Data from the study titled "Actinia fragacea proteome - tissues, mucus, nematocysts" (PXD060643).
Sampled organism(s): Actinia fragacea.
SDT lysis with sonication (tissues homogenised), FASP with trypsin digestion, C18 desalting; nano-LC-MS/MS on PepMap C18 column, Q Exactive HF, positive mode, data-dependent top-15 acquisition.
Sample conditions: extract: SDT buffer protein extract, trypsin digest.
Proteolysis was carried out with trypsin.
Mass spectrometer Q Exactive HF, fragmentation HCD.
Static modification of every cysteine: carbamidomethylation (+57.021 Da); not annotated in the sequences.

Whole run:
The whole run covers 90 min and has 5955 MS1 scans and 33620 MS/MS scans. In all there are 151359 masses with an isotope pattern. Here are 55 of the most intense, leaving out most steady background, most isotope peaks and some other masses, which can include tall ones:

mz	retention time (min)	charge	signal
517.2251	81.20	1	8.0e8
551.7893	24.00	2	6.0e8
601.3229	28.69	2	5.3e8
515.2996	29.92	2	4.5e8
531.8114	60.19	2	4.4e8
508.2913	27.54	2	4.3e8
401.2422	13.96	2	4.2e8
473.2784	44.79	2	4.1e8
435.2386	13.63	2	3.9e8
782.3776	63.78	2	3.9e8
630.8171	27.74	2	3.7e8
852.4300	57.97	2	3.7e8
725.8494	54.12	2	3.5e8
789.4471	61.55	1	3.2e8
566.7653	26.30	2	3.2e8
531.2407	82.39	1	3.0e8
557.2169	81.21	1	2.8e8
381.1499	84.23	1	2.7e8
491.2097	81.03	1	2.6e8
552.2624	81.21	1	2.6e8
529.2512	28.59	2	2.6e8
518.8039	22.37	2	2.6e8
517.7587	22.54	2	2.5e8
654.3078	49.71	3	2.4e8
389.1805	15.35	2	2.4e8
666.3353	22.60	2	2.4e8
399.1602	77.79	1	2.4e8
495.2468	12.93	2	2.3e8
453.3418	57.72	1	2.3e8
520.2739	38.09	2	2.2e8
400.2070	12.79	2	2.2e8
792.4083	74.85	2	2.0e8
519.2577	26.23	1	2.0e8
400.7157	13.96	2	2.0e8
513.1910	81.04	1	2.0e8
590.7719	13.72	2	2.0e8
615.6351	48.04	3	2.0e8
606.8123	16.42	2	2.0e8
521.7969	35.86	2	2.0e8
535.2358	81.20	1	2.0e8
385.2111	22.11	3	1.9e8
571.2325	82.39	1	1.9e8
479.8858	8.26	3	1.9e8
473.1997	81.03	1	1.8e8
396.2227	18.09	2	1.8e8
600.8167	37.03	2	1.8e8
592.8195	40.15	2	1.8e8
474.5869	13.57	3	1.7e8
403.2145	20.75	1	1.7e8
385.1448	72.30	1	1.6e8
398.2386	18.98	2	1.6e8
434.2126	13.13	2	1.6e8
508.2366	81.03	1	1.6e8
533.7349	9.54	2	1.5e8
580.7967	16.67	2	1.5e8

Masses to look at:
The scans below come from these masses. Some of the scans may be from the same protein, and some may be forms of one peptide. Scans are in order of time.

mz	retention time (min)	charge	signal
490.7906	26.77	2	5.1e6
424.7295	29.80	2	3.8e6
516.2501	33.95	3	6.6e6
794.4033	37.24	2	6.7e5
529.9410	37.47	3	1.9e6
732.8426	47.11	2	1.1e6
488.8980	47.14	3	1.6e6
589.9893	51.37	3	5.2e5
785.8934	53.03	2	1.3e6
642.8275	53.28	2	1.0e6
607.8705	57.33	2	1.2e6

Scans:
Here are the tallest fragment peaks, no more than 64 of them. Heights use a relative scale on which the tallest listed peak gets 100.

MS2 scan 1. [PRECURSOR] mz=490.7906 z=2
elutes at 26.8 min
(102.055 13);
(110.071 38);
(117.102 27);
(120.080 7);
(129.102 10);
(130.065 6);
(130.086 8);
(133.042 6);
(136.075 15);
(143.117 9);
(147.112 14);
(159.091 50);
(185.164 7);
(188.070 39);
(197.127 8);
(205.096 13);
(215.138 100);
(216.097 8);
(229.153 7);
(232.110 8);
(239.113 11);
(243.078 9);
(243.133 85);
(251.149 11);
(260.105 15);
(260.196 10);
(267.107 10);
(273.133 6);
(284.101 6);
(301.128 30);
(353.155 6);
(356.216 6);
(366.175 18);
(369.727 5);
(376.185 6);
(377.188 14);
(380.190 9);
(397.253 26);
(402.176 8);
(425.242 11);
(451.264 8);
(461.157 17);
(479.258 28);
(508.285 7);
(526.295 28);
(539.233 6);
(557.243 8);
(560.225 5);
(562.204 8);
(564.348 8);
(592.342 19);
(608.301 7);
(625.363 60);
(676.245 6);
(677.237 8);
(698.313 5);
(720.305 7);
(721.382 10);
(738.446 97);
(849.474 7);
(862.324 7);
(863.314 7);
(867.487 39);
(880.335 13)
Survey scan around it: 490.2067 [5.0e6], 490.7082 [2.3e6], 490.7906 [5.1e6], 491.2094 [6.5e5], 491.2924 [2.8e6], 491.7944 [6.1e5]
Peak identities:
y1+ 147.112
y2+ 260.196
y3+ 397.253
y4+ 526.295
y5+ 625.363
y6+ 738.446
y6++ 369.727
y7+ 867.487
b2+ 243.133
b3+ 356.216
b6+ 721.382
y1-H2O+ 129.102
y1-NH3+ 130.086
y4-H2O+ 508.285
y7-H2O+ 849.474
y7-H2O++ 425.242
a2+ 215.138
int(EH-CO) 239.113
int(HL) 251.149
int(EH) 267.107
int(VEH) 366.175
int(EHL) 380.190
int(IVEH) 479.258
Imm-E 102.055
Imm-H 110.071
Peptide call: LEIVEHLK [99%]
Source protein: Uncharacterized protein LOC116301762 (LOC116301762, A0A6P8IJX0, Actinia tenebrosa)

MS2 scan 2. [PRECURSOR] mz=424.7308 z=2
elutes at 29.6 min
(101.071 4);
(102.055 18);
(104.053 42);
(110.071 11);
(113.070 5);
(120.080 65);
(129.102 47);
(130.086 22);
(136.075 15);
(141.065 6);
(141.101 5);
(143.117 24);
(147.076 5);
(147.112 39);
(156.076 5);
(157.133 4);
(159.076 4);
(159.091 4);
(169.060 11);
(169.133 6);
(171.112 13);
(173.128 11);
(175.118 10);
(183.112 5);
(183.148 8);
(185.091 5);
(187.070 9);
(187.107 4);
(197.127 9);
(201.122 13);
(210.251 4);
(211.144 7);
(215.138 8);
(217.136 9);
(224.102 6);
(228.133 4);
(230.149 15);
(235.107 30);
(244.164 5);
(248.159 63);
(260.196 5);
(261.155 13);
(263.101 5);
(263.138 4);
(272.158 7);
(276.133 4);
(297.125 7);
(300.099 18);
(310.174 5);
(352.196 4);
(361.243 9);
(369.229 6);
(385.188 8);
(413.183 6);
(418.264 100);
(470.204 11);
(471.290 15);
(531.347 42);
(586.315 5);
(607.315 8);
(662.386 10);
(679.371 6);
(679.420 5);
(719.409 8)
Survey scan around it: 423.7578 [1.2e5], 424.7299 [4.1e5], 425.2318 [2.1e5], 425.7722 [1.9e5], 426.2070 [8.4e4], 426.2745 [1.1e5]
Peak identities:
y1+ 147.112
y2+ 248.159
y3+ 361.243
y4+ 418.264
y5+ 531.347
y6+ 662.386
y7+ 719.409
b2+ 187.070
y1-H2O+ 129.102
y1-NH3+ 130.086
y2-H2O+ 230.149
y4-NH3++ 201.122
b2-H2O+ 169.060
b3-H2O+ 300.099
b4-H2O+ 413.183
b5-H2O+ 470.204
a1+ 102.055
a2+ 159.076
int(LG-CO) 143.117
int(LG) 171.112
int(IT-H2O) 197.127
int(IT) 215.138
int(GIT) 272.158
Imm-M 104.053
Peptide call: EGMLGITK [99%]
Source protein: Uncharacterized protein LOC116301762 (LOC116301762, A0A6P8IJX0, Actinia tenebrosa)

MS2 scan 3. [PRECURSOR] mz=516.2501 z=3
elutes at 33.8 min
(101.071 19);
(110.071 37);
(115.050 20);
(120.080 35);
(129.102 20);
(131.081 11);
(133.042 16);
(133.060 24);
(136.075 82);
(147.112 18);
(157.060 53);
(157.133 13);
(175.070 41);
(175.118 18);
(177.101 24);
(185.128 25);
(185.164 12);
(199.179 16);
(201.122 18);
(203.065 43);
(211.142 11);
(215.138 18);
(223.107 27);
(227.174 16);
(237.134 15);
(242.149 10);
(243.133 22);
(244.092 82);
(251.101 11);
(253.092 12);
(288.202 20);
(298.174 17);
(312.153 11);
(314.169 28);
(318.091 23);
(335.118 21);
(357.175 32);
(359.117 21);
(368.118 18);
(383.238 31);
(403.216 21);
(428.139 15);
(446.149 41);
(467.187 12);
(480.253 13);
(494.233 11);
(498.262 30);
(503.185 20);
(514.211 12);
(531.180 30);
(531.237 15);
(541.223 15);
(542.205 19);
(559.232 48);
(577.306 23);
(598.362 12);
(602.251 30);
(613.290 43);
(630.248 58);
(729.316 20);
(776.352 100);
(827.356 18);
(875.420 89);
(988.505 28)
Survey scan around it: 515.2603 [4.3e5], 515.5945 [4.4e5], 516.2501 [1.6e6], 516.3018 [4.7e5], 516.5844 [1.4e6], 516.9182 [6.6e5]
Peak identities:
y1+ 147.112
y3+ 383.238
y4+ 498.262
y5+ 613.290
y6+ 776.352
y7+ 875.420
y8+ 988.505
b2+ 203.065
b3+ 318.091
b4+ 446.149
b5+ 559.232
y1-H2O+ 129.102
y4-H2O+ 480.253
b4-H2O+ 428.139
b5-H2O+ 541.223
b5-NH3+ 542.205
a2+ 175.070
a5+ 531.237
int(LI-CO) 199.179
int(LI) 227.174
int(HV) 237.134
int(QL) 242.149
int(DQ) 244.092
int(DH) 253.092
int(DQL) 357.175
int(DDQ) 359.117
int(DDH) 368.118
int(DDHV) 467.187
int(YDDH) 531.180
Imm-Q 101.071
Imm-H 110.071
Imm-Y 136.075
Peptide call: SDDQLIVYDDHVK [99%]
Source protein: Uncharacterized protein LOC116301762 (LOC116301762, A0A6P8IJX0, Actinia tenebrosa)

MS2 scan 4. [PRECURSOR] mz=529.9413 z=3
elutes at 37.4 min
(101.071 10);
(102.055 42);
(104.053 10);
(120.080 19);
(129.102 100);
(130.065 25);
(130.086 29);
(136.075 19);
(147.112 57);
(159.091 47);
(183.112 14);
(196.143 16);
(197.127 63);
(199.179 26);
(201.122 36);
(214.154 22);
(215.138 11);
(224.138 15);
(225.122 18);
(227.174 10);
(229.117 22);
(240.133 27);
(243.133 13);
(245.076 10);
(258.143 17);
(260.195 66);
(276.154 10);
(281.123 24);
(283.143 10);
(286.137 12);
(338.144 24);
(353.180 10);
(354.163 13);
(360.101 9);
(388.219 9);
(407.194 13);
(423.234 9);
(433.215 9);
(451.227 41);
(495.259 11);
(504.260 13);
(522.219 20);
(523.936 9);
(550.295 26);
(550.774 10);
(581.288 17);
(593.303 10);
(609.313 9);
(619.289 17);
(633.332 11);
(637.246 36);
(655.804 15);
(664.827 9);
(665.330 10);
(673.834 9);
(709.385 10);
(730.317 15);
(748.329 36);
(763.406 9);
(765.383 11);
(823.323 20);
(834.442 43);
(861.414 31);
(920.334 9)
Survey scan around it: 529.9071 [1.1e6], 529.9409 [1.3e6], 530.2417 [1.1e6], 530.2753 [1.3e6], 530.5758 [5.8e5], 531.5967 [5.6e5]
Peak identities:
y1+ 147.112
y2+ 260.195
y4+ 504.260
y5+ 619.289
y6+ 748.329
y7+ 861.414
y8++ 495.259
y10++ 609.313
y11++ 673.834
y1-H2O+ 129.102
y1-NH3+ 130.086
y6-H2O+ 730.317
y9-H2O++ 550.774
y11-H2O++ 664.827
b2-H2O+ 224.138
b2-NH3+ 225.122
b3-H2O+ 353.180
b3-NH3+ 354.163
b5-H2O+ 581.288
b6-H2O+ 709.385
b11-H2O++ 655.804
a1+ 101.071
a2+ 214.154
prec-H2O+++ 523.936
int(DED) 360.101
Imm-E 102.055
y11-H2O++ isotope 665.330
Peptide call: QLEVEKIEDEDLK [99%]
Source protein: a variant or close relative of Uncharacterized protein LOC116303311 (LOC116303311, A0A6P8INS9, Actinia tenebrosa)

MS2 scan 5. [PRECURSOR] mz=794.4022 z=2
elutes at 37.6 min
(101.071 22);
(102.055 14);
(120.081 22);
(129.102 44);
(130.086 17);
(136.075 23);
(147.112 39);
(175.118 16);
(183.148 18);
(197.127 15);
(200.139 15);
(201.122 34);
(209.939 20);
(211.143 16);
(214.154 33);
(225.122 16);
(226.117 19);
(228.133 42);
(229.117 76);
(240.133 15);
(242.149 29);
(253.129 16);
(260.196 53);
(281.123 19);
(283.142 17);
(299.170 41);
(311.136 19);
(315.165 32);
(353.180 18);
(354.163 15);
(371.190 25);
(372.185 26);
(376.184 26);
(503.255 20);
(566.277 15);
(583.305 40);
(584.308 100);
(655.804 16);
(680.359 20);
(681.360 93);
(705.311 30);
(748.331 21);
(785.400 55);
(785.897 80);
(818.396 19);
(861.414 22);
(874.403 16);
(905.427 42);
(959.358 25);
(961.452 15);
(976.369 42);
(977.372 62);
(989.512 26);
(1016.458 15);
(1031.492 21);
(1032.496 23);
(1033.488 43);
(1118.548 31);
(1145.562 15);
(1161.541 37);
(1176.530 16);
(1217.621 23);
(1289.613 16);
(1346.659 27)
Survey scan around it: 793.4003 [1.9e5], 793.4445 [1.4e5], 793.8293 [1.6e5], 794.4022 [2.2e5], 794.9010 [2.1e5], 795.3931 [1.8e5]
Same neutral mass as scan 4, at another charge and at about the same time. Recurring here: that scan's y1+, y2+, y6+ and y7+.
Peak identities:
y1+ 147.112
y2+ 260.196
y6+ 748.331
y7+ 861.414
y8+ 989.512
y9+ 1118.548
y10+ 1217.621
y11+ 1346.659
b2+ 242.149
b3+ 371.190
y1-H2O+ 129.102
y1-NH3+ 130.086
b2-NH3+ 225.122
b3-H2O+ 353.180
b3-NH3+ 354.163
b11-H2O++ 655.804
a1+ 101.071
a2+ 214.154
prec-H2O++ 785.400
prec-NH3++ 785.897
Imm-E 102.055
Peptide call: QLEVEKIEDEDLK [90%]
Source protein: a variant or close relative of Uncharacterized protein LOC116303311 (LOC116303311, A0A6P8INS9, Actinia tenebrosa)

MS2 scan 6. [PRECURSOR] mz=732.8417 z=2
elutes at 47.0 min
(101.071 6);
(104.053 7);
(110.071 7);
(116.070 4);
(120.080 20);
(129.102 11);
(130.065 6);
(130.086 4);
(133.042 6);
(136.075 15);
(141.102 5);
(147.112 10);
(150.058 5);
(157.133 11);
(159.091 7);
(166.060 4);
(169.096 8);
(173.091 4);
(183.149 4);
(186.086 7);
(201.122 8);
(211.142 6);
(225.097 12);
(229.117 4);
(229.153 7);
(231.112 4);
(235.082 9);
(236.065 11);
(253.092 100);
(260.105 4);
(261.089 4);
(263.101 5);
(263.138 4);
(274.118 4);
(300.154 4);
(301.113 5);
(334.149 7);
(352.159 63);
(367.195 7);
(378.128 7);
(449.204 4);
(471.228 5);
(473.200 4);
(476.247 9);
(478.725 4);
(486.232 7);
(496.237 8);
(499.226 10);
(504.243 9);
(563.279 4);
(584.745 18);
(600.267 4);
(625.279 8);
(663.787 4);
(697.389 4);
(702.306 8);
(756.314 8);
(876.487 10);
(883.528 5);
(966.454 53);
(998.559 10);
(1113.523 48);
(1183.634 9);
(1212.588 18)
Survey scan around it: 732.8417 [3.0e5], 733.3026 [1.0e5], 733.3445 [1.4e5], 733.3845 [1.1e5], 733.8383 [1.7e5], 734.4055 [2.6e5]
Peak identities:
y1+ 147.112
y3+ 367.195
y4+ 496.237
y5+ 625.279
y6+ 756.314
y8+ 966.454
y9+ 1113.523
y10+ 1212.588
b2+ 253.092
b3+ 352.159
b4+ 499.226
y1-H2O+ 129.102
y1-NH3+ 130.086
b2-H2O+ 235.082
b3-H2O+ 334.149
a2+ 225.097
a4+ 471.228
int(PL-CO) 183.149
int(PL) 211.142
int(ME) 261.089
int(PLMEE) 600.267
Imm-M 104.053
Imm-H 110.071
Imm-F 120.080
Imm-Y 136.075
Peptide call: DHVFPLMEEGYK [99%]
Source protein: Uncharacterized protein LOC116301762 (LOC116301762, A0A6P8IJX0, Actinia tenebrosa)

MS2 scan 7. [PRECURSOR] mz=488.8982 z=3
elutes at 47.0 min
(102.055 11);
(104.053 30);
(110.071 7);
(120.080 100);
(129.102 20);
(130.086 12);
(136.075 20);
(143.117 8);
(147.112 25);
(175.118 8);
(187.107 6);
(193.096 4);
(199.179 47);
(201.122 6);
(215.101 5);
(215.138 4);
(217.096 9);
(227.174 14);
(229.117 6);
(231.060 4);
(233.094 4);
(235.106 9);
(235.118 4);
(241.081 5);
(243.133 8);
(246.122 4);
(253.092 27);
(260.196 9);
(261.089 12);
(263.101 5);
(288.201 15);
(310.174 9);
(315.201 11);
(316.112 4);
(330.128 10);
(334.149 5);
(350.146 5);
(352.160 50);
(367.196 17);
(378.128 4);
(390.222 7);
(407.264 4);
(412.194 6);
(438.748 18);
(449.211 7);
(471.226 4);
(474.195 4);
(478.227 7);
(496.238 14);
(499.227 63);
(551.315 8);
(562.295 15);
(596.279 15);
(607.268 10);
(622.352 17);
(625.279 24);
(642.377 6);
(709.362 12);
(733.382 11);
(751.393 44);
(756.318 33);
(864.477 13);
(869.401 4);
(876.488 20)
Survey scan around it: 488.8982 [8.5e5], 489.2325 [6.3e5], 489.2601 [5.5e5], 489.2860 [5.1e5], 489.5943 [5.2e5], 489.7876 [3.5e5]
Same neutral mass as scan 6, at another charge and at about the same time. Shared peaks include scan 6's b2+, b3+, b4+, y1+, y3+, y4+, y5+ and y6+.
Peak identities:
y1+ 147.112
y2+ 310.174
y3+ 367.196
y4+ 496.238
y5+ 625.279
y6+ 756.318
y7+ 869.401
b2+ 253.092
b3+ 352.160
b4+ 499.227
b5+ 596.279
b6+ 709.362
y1-H2O+ 129.102
y1-NH3+ 130.086
y4-H2O+ 478.227
y5-H2O+ 607.268
b3-H2O+ 334.149
int(ME-CO) 233.094
int(ME) 261.089
int(EEG) 316.112
int(PLME) 471.226
Imm-E 102.055
Imm-M 104.053
Imm-H 110.071
Imm-F 120.080
Imm-Y 136.075
Peptide call: DHVFPLMEEGYK [99%]
Source protein: Uncharacterized protein LOC116301762 (LOC116301762, A0A6P8IJX0, Actinia tenebrosa)

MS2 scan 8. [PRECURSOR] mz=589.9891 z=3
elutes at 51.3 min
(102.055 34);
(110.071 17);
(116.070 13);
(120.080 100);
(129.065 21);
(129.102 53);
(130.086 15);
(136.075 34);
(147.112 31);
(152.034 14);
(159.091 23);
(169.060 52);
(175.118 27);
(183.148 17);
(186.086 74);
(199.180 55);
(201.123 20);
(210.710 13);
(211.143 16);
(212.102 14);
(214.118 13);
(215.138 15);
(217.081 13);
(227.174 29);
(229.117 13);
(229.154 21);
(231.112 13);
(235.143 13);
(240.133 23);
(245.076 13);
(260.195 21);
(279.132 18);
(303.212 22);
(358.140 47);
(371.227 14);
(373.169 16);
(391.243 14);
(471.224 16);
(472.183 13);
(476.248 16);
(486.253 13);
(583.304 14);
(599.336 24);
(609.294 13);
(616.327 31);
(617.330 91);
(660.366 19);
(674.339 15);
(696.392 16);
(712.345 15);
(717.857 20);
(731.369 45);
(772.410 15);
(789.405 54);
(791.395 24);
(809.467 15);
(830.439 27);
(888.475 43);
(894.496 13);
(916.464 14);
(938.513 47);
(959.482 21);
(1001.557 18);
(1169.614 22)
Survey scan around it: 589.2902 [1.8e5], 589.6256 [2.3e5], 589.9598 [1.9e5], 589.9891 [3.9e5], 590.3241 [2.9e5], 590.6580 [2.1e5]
Peak identities:
y1+ 147.112
y2+ 260.195
y5+ 617.330
y6+ 731.369
y7+ 830.439
y8+ 959.482
y10+ 1169.614
b2+ 227.174
b5+ 599.336
b6+ 696.392
b7+ 809.467
b8+ 938.513
y1-H2O+ 129.102
y1-NH3+ 130.086
y3-H2O+ 371.227
b11-NH3++ 616.327
a2+ 199.180
int(PME) 358.140
int(EKD) 373.169
int(PMEI) 471.224
int(NPME) 472.183
int(LEKD) 486.253
Imm-E 102.055
Peptide call: ILEKDPLEVNPMEIK [99%]
Source protein: Uncharacterized protein LOC116301762 (LOC116301762, A0A6P8IJX0, Actinia tenebrosa)

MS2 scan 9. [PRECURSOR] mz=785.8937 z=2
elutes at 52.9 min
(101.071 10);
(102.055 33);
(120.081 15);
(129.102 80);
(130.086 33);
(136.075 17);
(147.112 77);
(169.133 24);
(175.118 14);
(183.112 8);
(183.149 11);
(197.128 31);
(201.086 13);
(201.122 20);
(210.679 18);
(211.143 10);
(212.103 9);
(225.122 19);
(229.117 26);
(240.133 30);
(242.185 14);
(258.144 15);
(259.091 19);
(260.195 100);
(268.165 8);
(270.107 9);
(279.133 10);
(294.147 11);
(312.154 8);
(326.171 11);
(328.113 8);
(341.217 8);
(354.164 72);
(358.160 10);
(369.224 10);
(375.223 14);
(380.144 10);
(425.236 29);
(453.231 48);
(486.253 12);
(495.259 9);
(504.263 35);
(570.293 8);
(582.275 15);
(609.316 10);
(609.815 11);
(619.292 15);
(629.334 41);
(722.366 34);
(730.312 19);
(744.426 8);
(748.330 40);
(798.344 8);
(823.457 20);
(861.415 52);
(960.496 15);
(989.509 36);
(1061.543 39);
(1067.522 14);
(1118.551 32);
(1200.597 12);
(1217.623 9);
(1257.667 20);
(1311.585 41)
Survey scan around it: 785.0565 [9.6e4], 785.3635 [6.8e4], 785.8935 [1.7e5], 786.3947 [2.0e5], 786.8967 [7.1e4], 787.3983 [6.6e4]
Relative to scan 5, the neutral mass is about 17.02 Da lighter. Recurring here: scan 5's y1+, y2+, y6+, y7+, y8+, y9+ and y10+. Shifted by that mass: that scan's b3+ to 354.164.
Peak identities:
y1+ 147.112
y2+ 260.195
y3+ 375.223
y4+ 504.263
y5+ 619.292
y6+ 748.330
y7+ 861.415
y8+ 989.509
y8++ 495.259
y9+ 1118.551
y10+ 1217.623
y10++ 609.316
b2+ 225.122
b3+ 354.164
b4+ 453.231
b5+ 582.275
b7+ 823.457
b9+ 1067.522
b11+ 1311.585
y1-H2O+ 129.102
y1-NH3+ 130.086
y2-H2O+ 242.185
y4-H2O+ 486.253
y6-H2O+ 730.312
y10-NH3+ 1200.597
a2+ 197.128
a3+ 326.171
a4+ 425.236
int(EV-CO) 201.122
int(EV) 229.117
int(EK-H2O) 240.133
int(EK) 258.144
int(EVE) 358.160
Imm-Q 101.071
Imm-E 102.055
y10++ isotope 609.815
Peptide call: [-17.0265]-QLEVEKIEDEDLK [99%]
Source protein: a variant or close relative of Uncharacterized protein LOC116303311 (LOC116303311, A0A6P8INS9, Actinia tenebrosa)

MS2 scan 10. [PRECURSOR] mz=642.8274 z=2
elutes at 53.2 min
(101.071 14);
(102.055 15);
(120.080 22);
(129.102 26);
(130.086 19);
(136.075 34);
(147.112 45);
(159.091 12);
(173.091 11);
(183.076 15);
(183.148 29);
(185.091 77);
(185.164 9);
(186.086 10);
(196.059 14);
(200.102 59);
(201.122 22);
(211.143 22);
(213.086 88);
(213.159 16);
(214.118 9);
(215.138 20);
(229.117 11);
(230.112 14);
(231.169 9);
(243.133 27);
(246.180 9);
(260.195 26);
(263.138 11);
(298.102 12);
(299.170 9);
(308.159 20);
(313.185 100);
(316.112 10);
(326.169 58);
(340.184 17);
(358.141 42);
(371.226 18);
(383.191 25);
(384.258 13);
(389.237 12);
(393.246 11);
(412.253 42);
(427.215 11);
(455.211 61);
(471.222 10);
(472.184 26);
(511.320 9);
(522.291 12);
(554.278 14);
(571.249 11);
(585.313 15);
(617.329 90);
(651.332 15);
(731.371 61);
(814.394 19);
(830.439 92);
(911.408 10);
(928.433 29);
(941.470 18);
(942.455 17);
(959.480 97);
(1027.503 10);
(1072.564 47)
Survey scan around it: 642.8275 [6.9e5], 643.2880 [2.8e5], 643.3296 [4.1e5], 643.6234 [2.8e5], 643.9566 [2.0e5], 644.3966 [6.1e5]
Relative to scan 8, the neutral mass is about 483.31 Da lighter. Recurring here: that scan's y1+, y2+, y5+, y6+, y7+ and y8+. Moved by the same mass: scan 8's b6+ to 213.086 (b2+ here), b7+ to 326.169 (b3+ here), b8+ to 455.211 (b4+ here).
Peak identities:
y1+ 147.112
y2+ 260.195
y3+ 389.237
y5+ 617.329
y6+ 731.371
y7+ 830.439
y8+ 959.480
y9+ 1072.564
y10++ 585.313
b2+ 213.086
b3+ 326.169
b4+ 455.211
b5+ 554.278
y1-H2O+ 129.102
y1-NH3+ 130.086
y3-H2O+ 371.226
y8-H2O+ 941.470
y8-NH3+ 942.455
b3-H2O+ 308.159
a2+ 185.091
a4+ 427.215
int(PL-CO) 183.148
int(EV-CO) 201.122
int(PL) 211.143
int(VN) 214.118
int(LE-CO) 215.138
int(EV) 229.117
int(LE) 243.133
int(PLE) 340.184
int(PME) 358.141
int(PMEI) 471.222
int(NPME) 472.184
Imm-E 102.055
Peptide call: DPLEVNPMEIK [99%]
Source protein: Uncharacterized protein LOC116301762 (LOC116301762, A0A6P8IJX0, Actinia tenebrosa)

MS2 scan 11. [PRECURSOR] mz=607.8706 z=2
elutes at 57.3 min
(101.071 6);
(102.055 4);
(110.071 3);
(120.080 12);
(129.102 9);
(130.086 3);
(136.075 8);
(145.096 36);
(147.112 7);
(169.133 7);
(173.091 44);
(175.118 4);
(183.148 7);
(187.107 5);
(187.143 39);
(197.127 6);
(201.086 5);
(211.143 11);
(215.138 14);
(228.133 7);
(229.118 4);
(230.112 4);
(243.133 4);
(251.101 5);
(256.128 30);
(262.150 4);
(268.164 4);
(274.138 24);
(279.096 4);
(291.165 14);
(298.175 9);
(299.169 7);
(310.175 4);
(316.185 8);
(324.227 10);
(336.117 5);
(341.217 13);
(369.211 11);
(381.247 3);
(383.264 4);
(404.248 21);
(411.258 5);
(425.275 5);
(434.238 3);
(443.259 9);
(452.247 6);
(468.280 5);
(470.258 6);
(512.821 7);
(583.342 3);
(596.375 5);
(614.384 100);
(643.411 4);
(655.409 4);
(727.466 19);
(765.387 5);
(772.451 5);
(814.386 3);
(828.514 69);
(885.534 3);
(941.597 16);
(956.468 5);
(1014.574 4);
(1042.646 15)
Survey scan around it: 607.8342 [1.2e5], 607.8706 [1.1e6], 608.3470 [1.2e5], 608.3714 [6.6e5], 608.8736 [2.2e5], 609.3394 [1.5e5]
Peak identities:
y1+ 147.112
y3+ 291.165
y4+ 404.248
y6+ 614.384
y7+ 727.466
y8+ 828.514
y9+ 941.597
y10+ 1042.646
b2+ 173.091
b3+ 274.138
y1-H2O+ 129.102
y1-NH3+ 130.086
y6-H2O+ 596.375
y10-H2O++ 512.821
b3-H2O+ 256.128
b4-H2O+ 369.211
b5-H2O+ 470.258
b6-H2O+ 583.342
a2+ 145.096
int(IP-CO) 183.148
int(TI-CO) 187.143
int(TI-H2O) 197.127
int(IP) 211.143
int(TI) 215.138
int(TIT-H2O) 298.175
int(TIT) 316.185
int(IPI) 324.227
int(PIIG) 381.247
int(ITIP) 425.275
int(PIIGS) 468.280
Peptide call: TATITIPIIGSK [99%]
Source protein: Uncharacterized protein LOC116303311 (LOC116303311, A0A6P8INS9, Actinia tenebrosa)

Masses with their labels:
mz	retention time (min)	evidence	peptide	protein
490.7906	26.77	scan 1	LEIVEHLK	Uncharacterized protein LOC116301762 (A0A6P8IJX0)
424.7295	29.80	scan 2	EGMLGITK	Uncharacterized protein LOC116301762 (A0A6P8IJX0)
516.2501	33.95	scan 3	SDDQLIVYDDHVK	Uncharacterized protein LOC116301762 (A0A6P8IJX0)
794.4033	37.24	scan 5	QLEVEKIEDEDLK	a variant or close relative of Uncharacterized protein LOC116303311 (A0A6P8INS9)
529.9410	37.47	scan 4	QLEVEKIEDEDLK	a variant or close relative of Uncharacterized protein LOC116303311 (A0A6P8INS9)
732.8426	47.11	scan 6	DHVFPLMEEGYK	Uncharacterized protein LOC116301762 (A0A6P8IJX0)
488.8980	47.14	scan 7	DHVFPLMEEGYK	Uncharacterized protein LOC116301762 (A0A6P8IJX0)
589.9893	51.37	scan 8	ILEKDPLEVNPMEIK	Uncharacterized protein LOC116301762 (A0A6P8IJX0)
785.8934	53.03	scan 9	[-17.0265]-QLEVEKIEDEDLK	a variant or close relative of Uncharacterized protein LOC116303311 (A0A6P8INS9)
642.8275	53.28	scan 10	DPLEVNPMEIK	Uncharacterized protein LOC116301762 (A0A6P8IJX0)
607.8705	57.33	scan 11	TATITIPIIGSK	Uncharacterized protein LOC116303311 (A0A6P8INS9)

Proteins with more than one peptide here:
- Scans 1, 2, 3, 6, 7, 8 and 10: 6 peptides of Uncharacterized protein LOC116301762 (LOC116301762, A0A6P8IJX0, Actinia tenebrosa). These scans cover residues 207-218, 294-306, 370-377, 493-500 and 525-539 of its 557 residues.
- Scans 4, 5, 9 and 11: 2 peptides of Uncharacterized protein LOC116303311 (LOC116303311, A0A6P8INS9, Actinia tenebrosa) or of its close relatives.